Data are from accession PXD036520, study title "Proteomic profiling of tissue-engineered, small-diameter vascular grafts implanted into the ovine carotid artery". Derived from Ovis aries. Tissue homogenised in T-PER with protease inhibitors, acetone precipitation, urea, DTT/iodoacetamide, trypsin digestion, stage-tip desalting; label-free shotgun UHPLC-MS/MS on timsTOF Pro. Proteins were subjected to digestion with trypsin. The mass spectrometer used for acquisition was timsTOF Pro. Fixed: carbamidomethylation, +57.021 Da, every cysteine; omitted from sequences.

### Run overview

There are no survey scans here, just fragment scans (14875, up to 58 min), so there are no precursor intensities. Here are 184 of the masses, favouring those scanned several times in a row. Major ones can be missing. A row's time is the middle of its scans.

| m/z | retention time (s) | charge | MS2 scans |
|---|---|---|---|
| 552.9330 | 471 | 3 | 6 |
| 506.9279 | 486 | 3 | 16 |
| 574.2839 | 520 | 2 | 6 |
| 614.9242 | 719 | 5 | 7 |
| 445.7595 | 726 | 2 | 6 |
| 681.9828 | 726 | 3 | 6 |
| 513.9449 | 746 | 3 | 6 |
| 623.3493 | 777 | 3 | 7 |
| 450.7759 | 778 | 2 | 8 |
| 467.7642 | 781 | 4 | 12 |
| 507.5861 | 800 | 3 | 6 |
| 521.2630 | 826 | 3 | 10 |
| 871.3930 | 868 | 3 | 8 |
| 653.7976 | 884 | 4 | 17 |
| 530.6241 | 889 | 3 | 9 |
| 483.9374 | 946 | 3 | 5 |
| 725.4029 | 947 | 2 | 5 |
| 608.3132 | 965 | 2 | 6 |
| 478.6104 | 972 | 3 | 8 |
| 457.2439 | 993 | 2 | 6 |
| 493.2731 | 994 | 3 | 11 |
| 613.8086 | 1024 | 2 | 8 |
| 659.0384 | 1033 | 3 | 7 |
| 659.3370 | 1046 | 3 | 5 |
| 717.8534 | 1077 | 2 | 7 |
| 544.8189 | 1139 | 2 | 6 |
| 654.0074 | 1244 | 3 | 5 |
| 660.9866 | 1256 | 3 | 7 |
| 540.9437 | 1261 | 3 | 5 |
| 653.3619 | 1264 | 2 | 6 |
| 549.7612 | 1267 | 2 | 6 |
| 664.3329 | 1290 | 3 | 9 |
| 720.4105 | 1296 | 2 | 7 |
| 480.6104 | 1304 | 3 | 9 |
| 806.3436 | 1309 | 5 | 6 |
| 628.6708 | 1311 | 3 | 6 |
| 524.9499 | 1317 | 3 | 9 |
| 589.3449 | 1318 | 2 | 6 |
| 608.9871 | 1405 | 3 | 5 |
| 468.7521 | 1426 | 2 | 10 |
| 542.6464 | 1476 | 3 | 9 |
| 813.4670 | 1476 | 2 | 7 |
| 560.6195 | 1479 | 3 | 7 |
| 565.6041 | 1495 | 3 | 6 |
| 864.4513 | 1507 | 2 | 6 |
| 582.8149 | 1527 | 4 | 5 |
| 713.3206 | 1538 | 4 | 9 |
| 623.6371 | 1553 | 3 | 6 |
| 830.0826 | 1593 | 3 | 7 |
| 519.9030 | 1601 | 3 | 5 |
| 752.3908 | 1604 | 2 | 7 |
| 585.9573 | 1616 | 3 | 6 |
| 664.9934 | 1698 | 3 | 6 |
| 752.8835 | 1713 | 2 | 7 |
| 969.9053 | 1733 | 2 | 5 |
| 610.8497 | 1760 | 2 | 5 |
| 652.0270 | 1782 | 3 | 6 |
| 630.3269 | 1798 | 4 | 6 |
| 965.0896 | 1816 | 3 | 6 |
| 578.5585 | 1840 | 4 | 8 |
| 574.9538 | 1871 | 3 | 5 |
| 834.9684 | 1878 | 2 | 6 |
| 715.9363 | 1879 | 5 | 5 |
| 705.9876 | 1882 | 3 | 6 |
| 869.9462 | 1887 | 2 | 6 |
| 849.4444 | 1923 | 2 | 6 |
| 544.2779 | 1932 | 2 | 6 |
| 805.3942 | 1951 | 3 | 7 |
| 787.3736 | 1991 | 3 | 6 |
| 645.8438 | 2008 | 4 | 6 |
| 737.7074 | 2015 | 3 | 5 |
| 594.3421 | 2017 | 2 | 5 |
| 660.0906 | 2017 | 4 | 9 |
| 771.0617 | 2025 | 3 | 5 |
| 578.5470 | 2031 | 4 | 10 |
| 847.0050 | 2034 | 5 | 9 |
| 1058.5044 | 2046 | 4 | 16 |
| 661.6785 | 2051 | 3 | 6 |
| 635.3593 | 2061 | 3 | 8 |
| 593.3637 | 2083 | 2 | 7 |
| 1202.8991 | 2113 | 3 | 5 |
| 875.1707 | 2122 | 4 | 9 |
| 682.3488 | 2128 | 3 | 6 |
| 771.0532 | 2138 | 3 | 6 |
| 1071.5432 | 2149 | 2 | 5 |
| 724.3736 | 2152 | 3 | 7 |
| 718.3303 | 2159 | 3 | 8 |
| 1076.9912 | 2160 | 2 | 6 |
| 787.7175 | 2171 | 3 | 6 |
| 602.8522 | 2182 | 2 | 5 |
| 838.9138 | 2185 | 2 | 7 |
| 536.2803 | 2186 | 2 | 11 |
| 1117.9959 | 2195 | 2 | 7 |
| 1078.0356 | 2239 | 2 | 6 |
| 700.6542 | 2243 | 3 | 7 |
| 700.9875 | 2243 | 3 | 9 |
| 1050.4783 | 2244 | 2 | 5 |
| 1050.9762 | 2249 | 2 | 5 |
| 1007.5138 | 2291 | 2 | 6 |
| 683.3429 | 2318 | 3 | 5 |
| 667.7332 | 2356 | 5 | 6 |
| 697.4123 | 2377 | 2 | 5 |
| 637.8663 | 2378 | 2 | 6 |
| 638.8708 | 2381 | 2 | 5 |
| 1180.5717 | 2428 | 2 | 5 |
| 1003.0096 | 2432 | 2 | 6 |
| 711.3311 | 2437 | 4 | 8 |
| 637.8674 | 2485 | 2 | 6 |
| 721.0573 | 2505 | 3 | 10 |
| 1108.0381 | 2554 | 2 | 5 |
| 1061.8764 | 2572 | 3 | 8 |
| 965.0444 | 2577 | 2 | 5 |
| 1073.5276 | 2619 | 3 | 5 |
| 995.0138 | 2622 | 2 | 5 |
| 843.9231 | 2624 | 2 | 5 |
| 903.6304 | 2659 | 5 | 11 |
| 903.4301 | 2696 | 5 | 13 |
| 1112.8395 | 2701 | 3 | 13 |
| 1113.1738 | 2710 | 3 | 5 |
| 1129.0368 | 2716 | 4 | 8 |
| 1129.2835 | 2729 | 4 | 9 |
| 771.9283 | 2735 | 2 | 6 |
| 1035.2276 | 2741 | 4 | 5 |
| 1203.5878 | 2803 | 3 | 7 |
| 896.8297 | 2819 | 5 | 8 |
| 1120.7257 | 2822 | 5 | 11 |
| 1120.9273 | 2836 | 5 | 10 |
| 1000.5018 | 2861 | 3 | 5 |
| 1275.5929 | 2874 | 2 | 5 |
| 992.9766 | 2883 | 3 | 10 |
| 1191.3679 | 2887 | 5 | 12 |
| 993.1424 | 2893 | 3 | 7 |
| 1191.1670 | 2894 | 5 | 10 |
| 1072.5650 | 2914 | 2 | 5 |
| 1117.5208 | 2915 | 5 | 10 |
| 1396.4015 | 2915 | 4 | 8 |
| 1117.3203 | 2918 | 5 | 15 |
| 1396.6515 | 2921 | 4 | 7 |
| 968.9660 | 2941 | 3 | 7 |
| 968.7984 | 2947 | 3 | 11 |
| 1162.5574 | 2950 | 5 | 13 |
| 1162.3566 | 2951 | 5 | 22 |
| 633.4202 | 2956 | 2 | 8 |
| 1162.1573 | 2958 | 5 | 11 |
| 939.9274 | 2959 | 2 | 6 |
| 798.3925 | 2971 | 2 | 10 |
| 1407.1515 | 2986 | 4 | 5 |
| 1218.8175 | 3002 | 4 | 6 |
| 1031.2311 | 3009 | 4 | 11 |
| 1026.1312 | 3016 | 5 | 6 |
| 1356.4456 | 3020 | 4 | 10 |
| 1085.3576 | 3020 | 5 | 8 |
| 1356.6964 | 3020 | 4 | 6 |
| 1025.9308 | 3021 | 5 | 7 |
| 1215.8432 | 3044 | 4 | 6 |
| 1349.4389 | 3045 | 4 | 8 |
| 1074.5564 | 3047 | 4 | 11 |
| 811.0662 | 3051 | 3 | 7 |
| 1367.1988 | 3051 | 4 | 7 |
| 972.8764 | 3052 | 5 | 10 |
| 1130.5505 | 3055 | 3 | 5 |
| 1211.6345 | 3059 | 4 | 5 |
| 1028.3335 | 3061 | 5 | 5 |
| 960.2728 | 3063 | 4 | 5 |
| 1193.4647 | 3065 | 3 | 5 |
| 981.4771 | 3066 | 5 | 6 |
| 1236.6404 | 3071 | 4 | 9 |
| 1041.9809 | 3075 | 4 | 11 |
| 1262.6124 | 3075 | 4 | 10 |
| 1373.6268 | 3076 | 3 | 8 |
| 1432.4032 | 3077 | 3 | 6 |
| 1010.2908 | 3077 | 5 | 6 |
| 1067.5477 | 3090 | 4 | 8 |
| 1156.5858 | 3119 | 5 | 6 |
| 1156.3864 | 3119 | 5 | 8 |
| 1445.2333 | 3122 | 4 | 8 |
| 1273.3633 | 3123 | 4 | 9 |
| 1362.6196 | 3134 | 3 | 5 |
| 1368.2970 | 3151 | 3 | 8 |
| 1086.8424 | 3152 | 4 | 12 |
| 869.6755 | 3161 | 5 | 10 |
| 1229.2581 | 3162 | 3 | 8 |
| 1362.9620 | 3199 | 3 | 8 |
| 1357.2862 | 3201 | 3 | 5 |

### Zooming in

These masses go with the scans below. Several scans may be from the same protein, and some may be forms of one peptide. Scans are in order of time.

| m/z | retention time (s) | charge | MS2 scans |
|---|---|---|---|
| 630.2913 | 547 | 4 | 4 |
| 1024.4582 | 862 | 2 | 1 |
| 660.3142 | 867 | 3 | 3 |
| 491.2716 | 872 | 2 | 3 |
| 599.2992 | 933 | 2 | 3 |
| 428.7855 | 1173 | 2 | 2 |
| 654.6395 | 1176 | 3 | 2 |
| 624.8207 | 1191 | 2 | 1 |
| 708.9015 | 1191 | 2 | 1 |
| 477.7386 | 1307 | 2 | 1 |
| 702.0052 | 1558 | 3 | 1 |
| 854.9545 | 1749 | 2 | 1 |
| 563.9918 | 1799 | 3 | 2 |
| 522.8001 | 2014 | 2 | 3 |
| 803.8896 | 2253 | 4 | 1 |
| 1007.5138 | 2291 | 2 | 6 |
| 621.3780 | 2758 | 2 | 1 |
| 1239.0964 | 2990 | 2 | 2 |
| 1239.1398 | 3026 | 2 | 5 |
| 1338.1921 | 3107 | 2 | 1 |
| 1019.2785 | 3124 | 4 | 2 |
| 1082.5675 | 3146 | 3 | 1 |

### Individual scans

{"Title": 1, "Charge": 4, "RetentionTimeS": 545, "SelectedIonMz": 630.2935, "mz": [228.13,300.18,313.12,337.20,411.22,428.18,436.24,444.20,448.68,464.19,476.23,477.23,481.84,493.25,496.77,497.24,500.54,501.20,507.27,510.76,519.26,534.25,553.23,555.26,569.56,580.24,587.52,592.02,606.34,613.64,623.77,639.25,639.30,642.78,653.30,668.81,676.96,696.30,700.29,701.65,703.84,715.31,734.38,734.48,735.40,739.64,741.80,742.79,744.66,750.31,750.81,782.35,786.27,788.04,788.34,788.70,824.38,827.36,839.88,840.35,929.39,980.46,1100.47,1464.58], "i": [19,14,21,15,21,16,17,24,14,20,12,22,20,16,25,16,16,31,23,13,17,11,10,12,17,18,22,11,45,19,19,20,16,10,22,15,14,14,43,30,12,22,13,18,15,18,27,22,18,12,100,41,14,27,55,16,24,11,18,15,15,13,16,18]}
Candidates: unassigned

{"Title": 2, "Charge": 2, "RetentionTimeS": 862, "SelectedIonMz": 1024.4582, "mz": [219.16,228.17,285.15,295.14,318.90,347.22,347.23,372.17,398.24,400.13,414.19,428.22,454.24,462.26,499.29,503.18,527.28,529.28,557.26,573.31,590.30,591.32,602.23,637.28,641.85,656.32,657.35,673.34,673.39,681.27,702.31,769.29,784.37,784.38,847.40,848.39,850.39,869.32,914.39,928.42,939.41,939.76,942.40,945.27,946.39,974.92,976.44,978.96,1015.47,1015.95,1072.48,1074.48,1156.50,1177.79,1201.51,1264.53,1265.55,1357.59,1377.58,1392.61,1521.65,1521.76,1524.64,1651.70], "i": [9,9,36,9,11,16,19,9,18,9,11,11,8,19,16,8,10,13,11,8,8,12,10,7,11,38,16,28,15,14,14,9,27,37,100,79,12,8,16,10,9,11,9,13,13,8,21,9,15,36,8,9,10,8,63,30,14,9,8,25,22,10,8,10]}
Candidates: {"VGQLEEQCQEPCQDTVK": "99%"}
Protein: Fibrinogen gamma chain (FGG, A0AC11BYL8)
Peaks accounted for:
347.23,y3
462.26,y4
847.40,y7
976.44,y8
1264.53,y10
1392.61,y11
1521.65,y12
974.92,y16++
285.15,b3
398.24,b4
527.28,b5
656.32,b6
784.38,b7
1072.48,b9
1201.51,b10
499.29,a5
1015.47,p-H2O++
1015.95,p-NH3++
602.23,internal-PCQDT

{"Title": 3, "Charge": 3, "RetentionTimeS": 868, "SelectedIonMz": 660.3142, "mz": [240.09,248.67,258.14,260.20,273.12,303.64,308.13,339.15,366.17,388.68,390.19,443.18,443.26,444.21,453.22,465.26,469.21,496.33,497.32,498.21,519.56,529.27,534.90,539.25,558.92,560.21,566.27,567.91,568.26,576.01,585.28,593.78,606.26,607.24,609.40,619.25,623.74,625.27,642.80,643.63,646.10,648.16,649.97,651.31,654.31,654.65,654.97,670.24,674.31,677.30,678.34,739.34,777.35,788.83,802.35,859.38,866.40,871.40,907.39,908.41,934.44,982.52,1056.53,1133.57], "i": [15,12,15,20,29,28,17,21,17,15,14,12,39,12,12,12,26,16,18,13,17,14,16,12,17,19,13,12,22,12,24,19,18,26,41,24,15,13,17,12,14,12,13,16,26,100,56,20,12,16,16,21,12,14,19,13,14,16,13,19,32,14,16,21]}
Candidates: {"QQTEHAVEGDCDIHVLK": "90%"}
Protein: Alpha-2-HS-glycoprotein (AHSG, P29701)
Peaks accounted for:
260.20,y2
496.33,y4
248.67,y4++
609.40,y5
1056.53,y9
642.80,y11++
678.34,y12++
240.09,b2-NH3
469.21,b4-H2O
606.26,b5-H2O
607.24,b5-NH3
303.64,b5-H2O++
677.30,b6-H2O
339.15,b6-H2O++
777.35,b7-NH3
388.68,b7-H2O++
619.25,b11-H2O++
908.41,b16-NH3++
654.31,p-H2O+++
654.65,p-NH3+++

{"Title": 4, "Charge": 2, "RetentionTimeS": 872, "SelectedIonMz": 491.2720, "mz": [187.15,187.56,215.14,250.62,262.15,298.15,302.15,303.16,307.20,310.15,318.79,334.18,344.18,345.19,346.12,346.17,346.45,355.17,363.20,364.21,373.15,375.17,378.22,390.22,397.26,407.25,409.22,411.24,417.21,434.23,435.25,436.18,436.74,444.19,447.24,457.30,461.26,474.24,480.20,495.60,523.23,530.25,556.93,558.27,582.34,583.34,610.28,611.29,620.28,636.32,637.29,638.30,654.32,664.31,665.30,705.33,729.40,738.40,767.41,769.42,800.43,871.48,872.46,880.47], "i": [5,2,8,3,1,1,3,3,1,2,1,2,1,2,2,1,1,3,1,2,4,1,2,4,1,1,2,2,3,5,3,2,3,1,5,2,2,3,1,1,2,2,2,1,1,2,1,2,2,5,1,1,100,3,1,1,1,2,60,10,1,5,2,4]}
Candidates: {"TLIYGATSR": "99%"}
Protein: a variant or close relative of Uncharacterized protein (A0AC11CP74)
Peaks accounted for:
262.15,y2
363.20,y3
434.23,y4
654.32,y6
767.41,y7
880.47,y8
215.14,b2
345.19,y3-H2O
346.17,y3-NH3
417.21,y4-NH3
474.24,y5-NH3
637.29,y6-NH3
187.15,a2

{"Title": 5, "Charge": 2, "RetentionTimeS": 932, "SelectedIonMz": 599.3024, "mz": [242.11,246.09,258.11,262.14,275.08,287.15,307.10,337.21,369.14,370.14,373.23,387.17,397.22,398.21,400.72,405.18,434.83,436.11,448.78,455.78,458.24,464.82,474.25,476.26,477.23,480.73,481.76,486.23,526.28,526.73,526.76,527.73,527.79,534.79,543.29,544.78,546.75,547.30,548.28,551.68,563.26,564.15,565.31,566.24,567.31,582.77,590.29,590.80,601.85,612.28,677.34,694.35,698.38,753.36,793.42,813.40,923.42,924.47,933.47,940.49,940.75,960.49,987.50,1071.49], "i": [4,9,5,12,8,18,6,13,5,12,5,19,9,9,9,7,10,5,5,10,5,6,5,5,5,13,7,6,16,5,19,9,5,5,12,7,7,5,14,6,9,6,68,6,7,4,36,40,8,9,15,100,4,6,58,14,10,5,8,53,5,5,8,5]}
Candidates: {"EQFVEFRDK": "99%"}
Protein: Calumenin (JEQ12_015697, A0A836D6H4)
Peaks accounted for:
262.14,y2
565.31,y4
694.35,y5
793.42,y6
397.22,y6++
940.49,y7
534.79,y8++
258.11,b2
405.18,b3
547.30,y4-H2O
548.28,y4-NH3
677.34,y5-NH3
526.28,y8-NH3++
387.17,b3-H2O
486.23,b4-H2O
590.29,p-H2O++
590.80,p-NH3++

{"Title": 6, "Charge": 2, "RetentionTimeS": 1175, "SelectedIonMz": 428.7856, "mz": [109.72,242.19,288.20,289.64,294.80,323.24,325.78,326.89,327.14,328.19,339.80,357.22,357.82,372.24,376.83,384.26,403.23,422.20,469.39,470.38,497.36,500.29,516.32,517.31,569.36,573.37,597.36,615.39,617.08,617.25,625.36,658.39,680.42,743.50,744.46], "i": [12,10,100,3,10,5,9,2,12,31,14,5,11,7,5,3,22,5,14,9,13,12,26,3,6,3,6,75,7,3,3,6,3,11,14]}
Candidates: {"LKVLDLR": "98%"}
Protein: Troponin I, cardiac muscle (JEQ12_004061, A0A836A5V6)
Peaks accounted for:
288.20,y2
403.23,y3
516.32,y4
615.39,y5
372.24,y6++
242.19,b2
569.36,b5
597.36,y5-H2O
323.24,b3-H2O
328.19,internal-VLD

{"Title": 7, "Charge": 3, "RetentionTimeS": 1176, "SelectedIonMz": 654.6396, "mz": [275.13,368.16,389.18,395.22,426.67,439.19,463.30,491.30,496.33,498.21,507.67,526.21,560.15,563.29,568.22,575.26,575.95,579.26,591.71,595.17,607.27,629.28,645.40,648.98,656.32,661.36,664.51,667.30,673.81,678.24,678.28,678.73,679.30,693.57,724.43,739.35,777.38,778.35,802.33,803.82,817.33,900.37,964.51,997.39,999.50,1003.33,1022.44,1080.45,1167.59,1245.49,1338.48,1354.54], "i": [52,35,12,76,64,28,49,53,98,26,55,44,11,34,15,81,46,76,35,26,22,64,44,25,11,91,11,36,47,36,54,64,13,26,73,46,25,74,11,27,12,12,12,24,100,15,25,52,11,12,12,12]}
Candidates: {"[Gln->pyro-Glu]-QQTEHAVEGDCDIHVLK": "90%"}
Protein: Alpha-2-HS-glycoprotein (AHSG, P29701)
Peaks accounted for:
496.33,y4
724.43,y6
999.50,y8
389.18,b7++
802.33,b14++

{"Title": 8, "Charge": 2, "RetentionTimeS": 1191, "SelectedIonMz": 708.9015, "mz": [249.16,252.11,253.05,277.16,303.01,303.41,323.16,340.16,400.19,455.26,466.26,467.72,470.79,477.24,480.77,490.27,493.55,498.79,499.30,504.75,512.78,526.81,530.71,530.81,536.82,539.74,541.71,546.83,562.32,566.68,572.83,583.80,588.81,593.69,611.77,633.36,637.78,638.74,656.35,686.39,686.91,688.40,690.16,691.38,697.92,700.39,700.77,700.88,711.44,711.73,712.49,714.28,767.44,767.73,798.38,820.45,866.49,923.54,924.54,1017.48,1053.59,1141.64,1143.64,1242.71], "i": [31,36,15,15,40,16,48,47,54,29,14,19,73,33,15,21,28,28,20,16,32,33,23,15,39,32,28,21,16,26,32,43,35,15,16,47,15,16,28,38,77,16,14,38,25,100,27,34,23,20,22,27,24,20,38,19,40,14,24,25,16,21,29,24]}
Candidates: {"YLAERVPALQTR": "90%"}
Protein: Troponin I, cardiac muscle (JEQ12_004061, A0A836A5V6)
Peaks accounted for:
470.79,y8++
277.16,b2
477.24,b4
1141.64,b10
1242.71,b11
499.30,y4-H2O
767.44,y7-NH3
923.54,y8-NH3
526.81,y9-NH3++
498.79,b9-NH3++
562.32,b10-H2O++
249.16,a2
700.39,p-NH3++

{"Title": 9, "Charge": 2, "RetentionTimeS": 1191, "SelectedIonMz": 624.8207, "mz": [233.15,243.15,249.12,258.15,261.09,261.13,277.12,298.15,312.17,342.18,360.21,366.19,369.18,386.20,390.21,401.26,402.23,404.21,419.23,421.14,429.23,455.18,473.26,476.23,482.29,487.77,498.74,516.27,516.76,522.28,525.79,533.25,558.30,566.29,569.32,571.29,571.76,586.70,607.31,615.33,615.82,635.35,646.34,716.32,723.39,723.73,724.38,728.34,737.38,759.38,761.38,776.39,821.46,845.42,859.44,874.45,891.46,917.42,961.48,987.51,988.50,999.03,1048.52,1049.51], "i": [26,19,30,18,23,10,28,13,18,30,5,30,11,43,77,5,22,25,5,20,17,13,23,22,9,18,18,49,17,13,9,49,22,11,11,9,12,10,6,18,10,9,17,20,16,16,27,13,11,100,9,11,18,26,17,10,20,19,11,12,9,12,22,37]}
Candidates: {"SLSSDIIEEQK": "99%"}
Protein: N-ribosyldihydronicotinamide:quinone dehydrogenase 2 (NQO2, A0AC11CX55)
Peaks accounted for:
404.21,y3
533.25,y4
646.34,y5
874.45,y7
961.48,y8
1048.52,y9
845.42,b8
386.20,y3-H2O
615.82,p-H2O++

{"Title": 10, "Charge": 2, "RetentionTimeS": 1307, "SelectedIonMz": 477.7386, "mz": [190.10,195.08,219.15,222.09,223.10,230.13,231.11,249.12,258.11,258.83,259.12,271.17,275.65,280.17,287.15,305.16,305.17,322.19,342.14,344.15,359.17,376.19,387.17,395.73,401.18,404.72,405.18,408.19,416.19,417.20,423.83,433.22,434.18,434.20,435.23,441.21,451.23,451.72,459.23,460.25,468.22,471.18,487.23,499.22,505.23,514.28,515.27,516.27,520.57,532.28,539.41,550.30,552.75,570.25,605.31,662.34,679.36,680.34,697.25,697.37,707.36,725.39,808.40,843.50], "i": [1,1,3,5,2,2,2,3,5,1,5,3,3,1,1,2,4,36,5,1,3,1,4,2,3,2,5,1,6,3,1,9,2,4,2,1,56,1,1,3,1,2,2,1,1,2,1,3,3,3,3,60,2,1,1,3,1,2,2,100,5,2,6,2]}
Compared with scan 5, this peptide measures about 243.13 Da lighter. Recurring here: scan 5's b2 and b3. Moved by the same mass, divided by the ion's charge: scan 5's y5 to 451.23 (y3 here), y6 to 550.30 (y4 here), y6++ to 275.65 (y4++ here), y7 to 697.37 (y5 here).
Candidates: {"EQFVEFR": "98%"}
Protein: Calumenin (JEQ12_015697, A0A836D6H4)
Peaks accounted for:
322.19,y2
451.23,y3
550.30,y4
275.65,y4++
697.37,y5
258.11,b2
405.18,b3
305.16,y2-NH3
433.22,y3-H2O
434.20,y3-NH3
532.28,y4-H2O
679.36,y5-H2O
680.34,y5-NH3
808.40,y6-NH3
387.17,b3-H2O

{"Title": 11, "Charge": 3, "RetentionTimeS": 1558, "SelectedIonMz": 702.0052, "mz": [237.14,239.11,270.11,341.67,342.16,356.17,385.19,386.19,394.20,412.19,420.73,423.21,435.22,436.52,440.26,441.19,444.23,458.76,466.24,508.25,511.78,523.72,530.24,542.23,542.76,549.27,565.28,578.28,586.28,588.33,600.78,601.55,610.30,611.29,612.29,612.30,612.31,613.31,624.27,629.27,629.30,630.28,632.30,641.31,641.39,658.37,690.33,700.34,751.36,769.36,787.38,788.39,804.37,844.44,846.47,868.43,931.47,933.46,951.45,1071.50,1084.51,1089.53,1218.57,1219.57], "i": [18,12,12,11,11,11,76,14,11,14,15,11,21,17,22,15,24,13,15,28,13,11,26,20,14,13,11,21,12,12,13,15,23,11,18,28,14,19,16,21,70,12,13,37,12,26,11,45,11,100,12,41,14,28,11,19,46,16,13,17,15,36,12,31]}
Candidates: {"HTFSGVASVESASGEAFHVGK": "99%"}
Protein: Alpha-2-HS-glycoprotein (AHSG, P29701)
Peaks accounted for:
440.26,y4
658.37,y6
844.44,y8
931.47,y9
466.24,y9++
1089.53,y11
1218.57,y12
933.46,y19++
239.11,b2
530.24,b5
629.30,b6
700.34,b7
787.38,b8
508.25,b10++
600.78,y12-H2O++
611.29,b6-H2O
341.67,b7-H2O++
769.36,b8-H2O
385.19,b8-H2O++
868.43,b9-H2O
1084.51,b11-H2O
542.76,b11-H2O++
578.28,b12-H2O++
237.14,internal-HV
356.17,internal-AFH

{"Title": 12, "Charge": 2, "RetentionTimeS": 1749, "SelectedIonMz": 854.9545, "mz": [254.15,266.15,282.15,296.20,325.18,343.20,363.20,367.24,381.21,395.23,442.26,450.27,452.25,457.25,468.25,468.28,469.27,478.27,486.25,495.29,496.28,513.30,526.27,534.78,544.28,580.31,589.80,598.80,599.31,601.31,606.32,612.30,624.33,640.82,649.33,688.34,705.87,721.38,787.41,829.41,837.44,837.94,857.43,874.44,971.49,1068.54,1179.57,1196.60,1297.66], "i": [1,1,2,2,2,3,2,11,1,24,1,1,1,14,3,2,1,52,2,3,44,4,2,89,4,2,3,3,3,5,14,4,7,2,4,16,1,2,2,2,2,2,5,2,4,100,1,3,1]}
Candidates: {"QAVLTQPPSVSGSPGQR": "99%"}
Protein: a variant or close relative of Uncharacterized protein (A0AC11CP74)
Peaks accounted for:
457.25,y4
544.28,y5
601.31,y6
688.34,y7
787.41,y8
874.44,y9
971.49,y10
486.25,y10++
1068.54,y11
534.78,y11++
1196.60,y12
598.80,y12++
1297.66,y13
649.33,y13++
705.87,y14++
513.30,b5
1179.57,y12-NH3
589.80,y12-H2O++
640.82,y13-NH3++
282.15,b3-NH3
395.23,b4-NH3
495.29,b5-H2O
496.28,b5-NH3
624.33,b6-NH3
721.38,b7-NH3
343.20,internal-LTQ
381.21,internal-PPSV
442.26,internal-VLTQ
468.25,internal-PPSVS
599.31,y12++ isotope

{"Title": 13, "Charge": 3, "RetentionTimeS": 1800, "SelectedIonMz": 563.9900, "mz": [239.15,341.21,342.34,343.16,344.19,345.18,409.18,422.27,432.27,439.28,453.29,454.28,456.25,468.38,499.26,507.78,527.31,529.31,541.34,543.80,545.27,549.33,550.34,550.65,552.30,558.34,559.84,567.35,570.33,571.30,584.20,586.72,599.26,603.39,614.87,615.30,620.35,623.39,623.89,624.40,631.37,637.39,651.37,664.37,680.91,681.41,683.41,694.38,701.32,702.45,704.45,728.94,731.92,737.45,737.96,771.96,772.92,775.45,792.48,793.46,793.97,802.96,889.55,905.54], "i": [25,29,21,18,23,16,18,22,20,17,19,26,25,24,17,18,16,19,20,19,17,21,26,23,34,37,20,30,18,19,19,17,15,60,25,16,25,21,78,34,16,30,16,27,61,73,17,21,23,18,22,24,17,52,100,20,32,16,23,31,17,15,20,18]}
Candidates: {"SEIDLNLIKNQFKK": "99%"}
Protein: Uncharacterized protein (LOC101114082, A0AC11D7C3)
Peaks accounted for:
422.27,y3
550.34,y4
664.37,y5
792.48,y6
905.54,y7
453.29,y7++
623.39,y10++
680.91,y11++
737.45,y12++
775.45,y6-NH3
558.34,y9-NH3++
614.87,y10-NH3++
728.94,y12-NH3++
793.46,y13-NH3++
343.16,internal-DLN
456.25,internal-IDLN

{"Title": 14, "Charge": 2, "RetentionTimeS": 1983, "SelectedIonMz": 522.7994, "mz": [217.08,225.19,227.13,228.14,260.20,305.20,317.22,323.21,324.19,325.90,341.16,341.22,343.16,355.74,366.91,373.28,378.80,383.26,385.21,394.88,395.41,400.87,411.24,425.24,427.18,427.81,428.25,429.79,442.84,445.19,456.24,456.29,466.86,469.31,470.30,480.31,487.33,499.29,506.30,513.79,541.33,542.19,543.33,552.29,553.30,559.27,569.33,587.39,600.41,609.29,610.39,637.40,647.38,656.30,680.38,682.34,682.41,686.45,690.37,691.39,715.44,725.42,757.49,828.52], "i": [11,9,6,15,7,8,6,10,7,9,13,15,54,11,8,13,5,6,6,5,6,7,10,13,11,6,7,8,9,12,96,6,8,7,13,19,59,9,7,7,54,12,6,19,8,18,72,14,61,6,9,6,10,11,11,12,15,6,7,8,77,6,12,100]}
Candidates: {"SEIDLNLIK": "98%"}
Protein: Uncharacterized protein (LOC101114082, A0AC11D7C3)
Peaks accounted for:
260.20,y2
373.28,y3
487.33,y4
600.41,y5
715.44,y6
828.52,y7
217.08,b2
445.19,b4
470.30,y4-NH3
427.18,b4-H2O
513.79,p-H2O++
341.22,internal-LNL
343.16,internal-DLN
456.24,internal-IDLN

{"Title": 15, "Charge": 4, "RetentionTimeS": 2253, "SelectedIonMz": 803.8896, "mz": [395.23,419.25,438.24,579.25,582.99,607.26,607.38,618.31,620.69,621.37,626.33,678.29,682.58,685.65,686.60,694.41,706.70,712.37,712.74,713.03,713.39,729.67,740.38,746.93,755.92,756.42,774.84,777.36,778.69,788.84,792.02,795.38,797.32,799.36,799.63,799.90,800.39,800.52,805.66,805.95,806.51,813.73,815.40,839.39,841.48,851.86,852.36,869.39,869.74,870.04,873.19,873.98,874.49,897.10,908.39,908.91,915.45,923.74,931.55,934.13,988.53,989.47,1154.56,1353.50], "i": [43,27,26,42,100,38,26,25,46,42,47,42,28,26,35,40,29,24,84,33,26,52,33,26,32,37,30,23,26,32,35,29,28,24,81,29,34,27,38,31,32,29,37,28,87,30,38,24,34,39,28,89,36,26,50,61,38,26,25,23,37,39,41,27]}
Candidates: {"[Gln->pyro-Glu]-QQTEHAVEGDCDIHVLKQDGQFSVLFTK": "90%"}
Protein: Alpha-2-HS-glycoprotein (AHSG, P29701)
Peaks accounted for:
395.23,y3
607.38,y5
694.41,y6
841.48,y7
755.92,y13++
873.98,y15++
582.99,y15+++
620.69,y16+++
712.37,y18+++
607.26,b5
678.29,b6
777.36,b7
1353.50,b12
851.86,b15++
908.39,b16++
729.67,b19+++
869.39,b23+++
626.33,y11-H2O++
579.25,a5
799.63,p-NH3++++
756.42,y13++ isotope
852.36,b15++ isotope

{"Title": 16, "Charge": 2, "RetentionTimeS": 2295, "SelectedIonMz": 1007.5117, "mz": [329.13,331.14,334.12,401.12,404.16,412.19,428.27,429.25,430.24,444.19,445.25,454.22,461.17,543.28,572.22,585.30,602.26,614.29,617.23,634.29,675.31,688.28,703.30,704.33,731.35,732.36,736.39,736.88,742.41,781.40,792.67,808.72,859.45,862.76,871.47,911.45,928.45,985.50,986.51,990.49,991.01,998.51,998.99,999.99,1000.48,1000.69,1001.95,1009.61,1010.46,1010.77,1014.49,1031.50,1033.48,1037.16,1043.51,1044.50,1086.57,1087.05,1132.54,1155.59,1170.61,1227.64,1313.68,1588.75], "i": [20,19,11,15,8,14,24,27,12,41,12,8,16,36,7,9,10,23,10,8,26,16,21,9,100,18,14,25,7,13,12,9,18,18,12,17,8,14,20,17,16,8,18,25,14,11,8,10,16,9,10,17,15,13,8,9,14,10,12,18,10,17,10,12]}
Candidates: {"[Acetyl]-ACGLVASNLNLKPGECLR": "90%"}
Protein: Galectin-1 (LGALS1, P81184)
Peaks accounted for:
634.29,y5
731.35,y6
859.45,y7
1086.57,y9
1313.68,y11
736.39,y13++
444.19,b4
614.29,b6
928.45,b9
1155.59,b11
911.45,b17-H2O++
998.51,p-H2O++
998.99,p-NH3++
331.14,internal-CGL

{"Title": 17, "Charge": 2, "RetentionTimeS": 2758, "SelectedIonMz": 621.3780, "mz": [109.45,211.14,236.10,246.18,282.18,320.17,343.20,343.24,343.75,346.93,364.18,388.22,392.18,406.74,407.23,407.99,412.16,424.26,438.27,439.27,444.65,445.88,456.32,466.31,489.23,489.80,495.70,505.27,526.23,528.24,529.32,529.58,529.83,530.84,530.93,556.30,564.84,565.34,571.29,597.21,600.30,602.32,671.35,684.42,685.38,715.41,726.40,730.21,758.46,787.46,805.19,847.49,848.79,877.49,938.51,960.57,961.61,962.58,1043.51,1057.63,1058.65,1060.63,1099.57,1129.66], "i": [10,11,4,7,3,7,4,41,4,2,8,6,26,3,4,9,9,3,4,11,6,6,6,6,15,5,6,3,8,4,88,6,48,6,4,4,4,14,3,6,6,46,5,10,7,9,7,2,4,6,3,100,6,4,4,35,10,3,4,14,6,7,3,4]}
Candidates: {"LAPIYDLIPVK": "99%"}
Protein: Complement component C9 (JEQ12_006902, A0A835ZRX6)
Peaks accounted for:
246.18,y2
343.24,y3
456.32,y4
684.42,y6
847.49,y7
960.57,y8
1057.63,y9
529.32,y9++
564.84,y10++
282.18,b3
211.14,internal-PI
392.18,internal-IYD
505.27,internal-IYDL
602.32,internal-PIYDL
715.41,internal-PIYDLI

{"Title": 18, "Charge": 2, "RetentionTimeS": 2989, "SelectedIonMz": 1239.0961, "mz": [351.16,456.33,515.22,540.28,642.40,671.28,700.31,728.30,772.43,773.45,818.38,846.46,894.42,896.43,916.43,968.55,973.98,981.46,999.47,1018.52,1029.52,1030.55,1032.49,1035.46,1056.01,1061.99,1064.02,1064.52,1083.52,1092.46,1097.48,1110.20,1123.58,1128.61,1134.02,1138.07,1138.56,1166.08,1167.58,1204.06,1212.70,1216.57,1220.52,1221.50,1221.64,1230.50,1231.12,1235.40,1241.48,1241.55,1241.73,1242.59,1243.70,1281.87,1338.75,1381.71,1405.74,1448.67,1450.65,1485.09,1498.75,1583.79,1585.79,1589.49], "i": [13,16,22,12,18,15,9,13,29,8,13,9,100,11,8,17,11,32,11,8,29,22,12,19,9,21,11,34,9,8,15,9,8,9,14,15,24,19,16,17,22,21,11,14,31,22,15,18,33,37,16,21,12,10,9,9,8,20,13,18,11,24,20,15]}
Candidates: {"LKTIWEEEPIPCSPPWYFGQ": "90%"}
Protein: N-ribosyldihydronicotinamide:quinone dehydrogenase 2 (NQO2, A0AC11CX55)
Peaks accounted for:
351.16,y3
700.31,y5
894.42,y7
981.46,y8
1448.67,y12
642.40,b5
1029.52,b8
1583.79,b13
1064.02,b17++
1166.08,b19++
1220.52,y10-H2O
1221.50,y10-NH3
1221.64,b10-H2O
973.98,b16-NH3++

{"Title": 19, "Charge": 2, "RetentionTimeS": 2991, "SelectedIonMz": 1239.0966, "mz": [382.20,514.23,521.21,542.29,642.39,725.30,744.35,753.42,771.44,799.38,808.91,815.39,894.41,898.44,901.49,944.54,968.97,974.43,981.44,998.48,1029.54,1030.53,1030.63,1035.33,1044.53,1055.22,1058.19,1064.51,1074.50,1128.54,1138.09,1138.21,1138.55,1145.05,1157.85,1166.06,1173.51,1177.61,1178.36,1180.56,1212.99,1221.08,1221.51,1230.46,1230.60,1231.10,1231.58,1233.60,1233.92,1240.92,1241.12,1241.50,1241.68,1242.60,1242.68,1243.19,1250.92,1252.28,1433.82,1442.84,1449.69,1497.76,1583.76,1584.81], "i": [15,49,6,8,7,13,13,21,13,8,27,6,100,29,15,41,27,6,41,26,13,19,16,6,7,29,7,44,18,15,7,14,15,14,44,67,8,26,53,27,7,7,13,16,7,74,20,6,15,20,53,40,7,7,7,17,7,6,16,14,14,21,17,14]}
The same precursor as scan 18 and at about the same time. The peaks in common include that scan's b5, b13, b19++, y7 and y8.
Candidates: {"LKTIWEEEPIPCSPPWYFGQ": "90%"}
Protein: N-ribosyldihydronicotinamide:quinone dehydrogenase 2 (NQO2, A0AC11CX55)
Peaks accounted for:
514.23,y4
894.41,y7
981.44,y8
642.39,b5
771.44,b6
1583.76,b13
1166.06,b19++
1221.51,y10-NH3
753.42,b6-H2O
1128.54,b18-H2O++
725.30,internal-PCSPPW

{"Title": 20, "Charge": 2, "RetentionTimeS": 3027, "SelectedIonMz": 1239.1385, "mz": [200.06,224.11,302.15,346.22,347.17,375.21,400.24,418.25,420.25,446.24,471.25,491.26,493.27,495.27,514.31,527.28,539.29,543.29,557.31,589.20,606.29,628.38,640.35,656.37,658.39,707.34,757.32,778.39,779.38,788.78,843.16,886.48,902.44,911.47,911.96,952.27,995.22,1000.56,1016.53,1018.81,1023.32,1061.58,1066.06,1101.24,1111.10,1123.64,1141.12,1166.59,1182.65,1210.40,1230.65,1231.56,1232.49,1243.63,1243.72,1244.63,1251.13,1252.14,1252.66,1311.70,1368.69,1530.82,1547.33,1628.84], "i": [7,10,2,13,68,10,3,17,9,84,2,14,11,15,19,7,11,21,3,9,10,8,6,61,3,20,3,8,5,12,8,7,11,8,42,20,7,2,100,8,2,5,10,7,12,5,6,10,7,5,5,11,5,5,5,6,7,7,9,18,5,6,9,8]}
Candidates: {"AQFVPLPGSVSVEFAVAATDCIAK": "90%"}
Protein: Alpha-2-HS-glycoprotein (AHSG, P29701)
Peaks accounted for:
491.26,y4
606.29,y5
707.34,y6
778.39,y7
1166.59,y11
911.47,y18++
1016.53,y20++
1066.06,y21++
347.17,b3
446.24,b4
543.29,b5
656.37,b6
1182.65,b12
1311.70,b13
1628.84,b16
902.44,y18-H2O++
418.25,a4
628.38,a6
1230.65,p-NH3++
375.21,internal-QFV
527.28,internal-PGSVSV

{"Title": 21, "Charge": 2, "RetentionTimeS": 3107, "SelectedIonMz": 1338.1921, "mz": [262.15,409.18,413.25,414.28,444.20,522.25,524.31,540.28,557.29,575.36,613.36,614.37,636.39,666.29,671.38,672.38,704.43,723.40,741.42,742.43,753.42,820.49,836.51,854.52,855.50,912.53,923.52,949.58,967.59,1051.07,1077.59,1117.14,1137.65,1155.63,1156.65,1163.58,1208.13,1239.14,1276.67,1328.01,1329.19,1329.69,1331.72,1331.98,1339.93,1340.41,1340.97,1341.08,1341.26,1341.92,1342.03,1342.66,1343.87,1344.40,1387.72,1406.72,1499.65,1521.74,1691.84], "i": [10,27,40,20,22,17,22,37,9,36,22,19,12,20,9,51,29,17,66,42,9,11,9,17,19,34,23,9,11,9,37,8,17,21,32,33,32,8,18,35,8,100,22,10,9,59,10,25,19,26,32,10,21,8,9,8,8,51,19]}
Candidates: {"SLQDIIAILGMDELSEEDKLTVSR": "90%"}
Protein: ATP synthase subunit beta (JEQ12_014590, A0A836AL76)
Peaks accounted for:
262.15,y2
575.36,y5
1163.58,y10
1276.67,y11
444.20,b4
557.29,b5
741.42,b7
967.59,b9
1155.63,b11
1387.72,y12-H2O
723.40,b7-H2O
949.58,b9-H2O
1137.65,b11-H2O
1329.19,p-H2O++
1329.69,p-NH3++

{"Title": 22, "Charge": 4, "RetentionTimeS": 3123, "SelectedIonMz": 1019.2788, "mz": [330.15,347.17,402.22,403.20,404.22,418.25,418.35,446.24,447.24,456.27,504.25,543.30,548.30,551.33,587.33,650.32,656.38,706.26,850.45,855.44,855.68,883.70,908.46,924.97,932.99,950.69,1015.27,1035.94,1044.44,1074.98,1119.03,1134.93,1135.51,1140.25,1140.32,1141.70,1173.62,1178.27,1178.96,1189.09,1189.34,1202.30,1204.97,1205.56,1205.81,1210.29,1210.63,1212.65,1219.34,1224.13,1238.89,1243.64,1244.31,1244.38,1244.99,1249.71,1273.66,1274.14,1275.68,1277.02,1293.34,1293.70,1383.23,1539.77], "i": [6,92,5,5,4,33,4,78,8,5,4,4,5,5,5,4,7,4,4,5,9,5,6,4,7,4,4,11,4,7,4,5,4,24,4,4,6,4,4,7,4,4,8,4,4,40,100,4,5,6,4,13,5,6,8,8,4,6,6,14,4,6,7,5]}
Compared with scan 20, this peptide measures about 1596.82 Da heavier. Shared peaks include scan 20's b3, b4, b5 and b6.
Candidates: {"AQFVPLPGSVSVEFAVAATDCIAKEVVDPTKCNLLAEK": "60%", "other": "40%"}
Protein: Alpha-2-HS-glycoprotein (AHSG, P29701), if the peptide is right
Peaks accounted for:
1173.62,y10
1539.77,y28++
1140.25,y32+++
1210.29,y34+++
347.17,b3
446.24,b4
543.30,b5
656.38,b6
330.15,b3-NH3
1293.70,b13-H2O
418.25,a4
1210.63,y34+++ isotope

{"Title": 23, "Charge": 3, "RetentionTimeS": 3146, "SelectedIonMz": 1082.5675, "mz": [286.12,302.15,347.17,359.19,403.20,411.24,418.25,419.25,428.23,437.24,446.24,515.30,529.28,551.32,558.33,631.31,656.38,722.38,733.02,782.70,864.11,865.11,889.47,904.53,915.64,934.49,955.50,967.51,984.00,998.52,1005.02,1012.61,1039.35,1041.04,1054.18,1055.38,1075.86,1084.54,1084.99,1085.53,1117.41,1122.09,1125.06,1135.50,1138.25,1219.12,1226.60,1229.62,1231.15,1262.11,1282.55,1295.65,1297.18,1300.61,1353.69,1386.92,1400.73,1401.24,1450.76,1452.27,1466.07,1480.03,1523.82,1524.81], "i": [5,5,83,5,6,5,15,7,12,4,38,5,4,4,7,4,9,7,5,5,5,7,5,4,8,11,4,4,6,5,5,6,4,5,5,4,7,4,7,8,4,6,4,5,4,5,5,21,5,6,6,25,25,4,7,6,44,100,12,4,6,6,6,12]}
Against scan 20, the neutral mass is about 768.42 Da heavier. The peaks in common include scan 20's b3, b4 and b6. Moved by the same mass, divided by the ion's charge: scan 20's y18++ to 1295.65 (y25++ here), y20++ to 1400.73 (y27++ here).
Candidates: {"AQFVPLPGSVSVEFAVAATDCIAKEVVDPTK": "60%", "other": "40%"}
Protein: Alpha-2-HS-glycoprotein (AHSG, P29701), if the peptide is right
Peaks accounted for:
1295.65,y25++
1400.73,y27++
1523.82,y29++
347.17,b3
446.24,b4
656.38,b6
428.23,b4-H2O
418.25,a4
1401.24,y27++ isotope

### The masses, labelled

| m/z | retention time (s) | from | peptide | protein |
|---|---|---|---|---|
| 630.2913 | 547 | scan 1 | unknown | - |
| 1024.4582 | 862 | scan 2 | VGQLEEQCQEPCQDTVK | FGG |
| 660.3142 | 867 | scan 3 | QQTEHAVEGDCDIHVLK | AHSG |
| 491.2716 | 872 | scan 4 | TLIYGATSR | a variant or close relative of Uncharacterized protein (A0AC11CP74) |
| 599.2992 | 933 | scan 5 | EQFVEFRDK | Calumenin (A0A836D6H4) |
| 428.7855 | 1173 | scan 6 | LKVLDLR | Troponin I, cardiac muscle (A0A836A5V6) |
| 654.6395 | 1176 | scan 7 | [Gln->pyro-Glu]-QQTEHAVEGDCDIHVLK | AHSG |
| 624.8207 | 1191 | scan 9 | SLSSDIIEEQK | NQO2 |
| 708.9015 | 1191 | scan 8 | YLAERVPALQTR | Troponin I, cardiac muscle (A0A836A5V6) |
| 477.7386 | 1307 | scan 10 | EQFVEFR | Calumenin (A0A836D6H4) |
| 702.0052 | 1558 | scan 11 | HTFSGVASVESASGEAFHVGK | AHSG |
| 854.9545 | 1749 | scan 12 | QAVLTQPPSVSGSPGQR | a variant or close relative of Uncharacterized protein (A0AC11CP74) |
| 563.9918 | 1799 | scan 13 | SEIDLNLIKNQFKK | Uncharacterized protein (A0AC11D7C3) |
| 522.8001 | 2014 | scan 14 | SEIDLNLIK | Uncharacterized protein (A0AC11D7C3) |
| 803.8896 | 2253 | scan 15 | [Gln->pyro-Glu]-QQTEHAVEGDCDIHVLKQDGQFSVLFTK | AHSG |
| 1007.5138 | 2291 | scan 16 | [Acetyl]-ACGLVASNLNLKPGECLR | LGALS1 |
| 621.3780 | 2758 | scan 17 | LAPIYDLIPVK | Complement component C9 (A0A835ZRX6) |
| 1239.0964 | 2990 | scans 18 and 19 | LKTIWEEEPIPCSPPWYFGQ | NQO2 |
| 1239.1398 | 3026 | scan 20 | AQFVPLPGSVSVEFAVAATDCIAK | AHSG |
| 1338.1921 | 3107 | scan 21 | SLQDIIAILGMDELSEEDKLTVSR | ATP synthase subunit beta (A0A836AL76) |
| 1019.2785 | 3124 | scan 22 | AQFVPLPGSVSVEFAVAATDCIAKEVVDPTKCNLLAEK (uncertain) | AHSG, if the peptide is right |
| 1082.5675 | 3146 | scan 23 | AQFVPLPGSVSVEFAVAATDCIAKEVVDPTK (uncertain) | AHSG, if the peptide is right |

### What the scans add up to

- Scans 3, 7, 11, 15 and 20: 4 peptides of Alpha-2-HS-glycoprotein (AHSG, P29701). These scans cover residues 104-131, 188-211 and 318-338 of its 364 residues. Scans 22 and 23 may belong here too.
- Scans 4 and 12: 2 peptides of Uncharacterized protein (A0AC11CP74) or of its close relatives.
- Scans 5 and 10: 2 peptides of Calumenin (JEQ12_015697, A0A836D6H4). These scans cover residues 648-656 of its 728 residues.
- Scans 6 and 8: 2 peptides of Troponin I, cardiac muscle (JEQ12_004061, A0A836A5V6). These scans cover residues 57-68 and 112-118 of its 200 residues.
- Scans 9, 18 and 19: 2 peptides of N-ribosyldihydronicotinamide:quinone dehydrogenase 2 (NQO2, A0AC11CX55). These scans cover residues 80-90 and 212-231 of its 231 residues.
- Scans 13 and 14: 2 peptides of Uncharacterized protein (LOC101114082, A0AC11D7C3). These scans cover residues 363-376 of its 406 residues.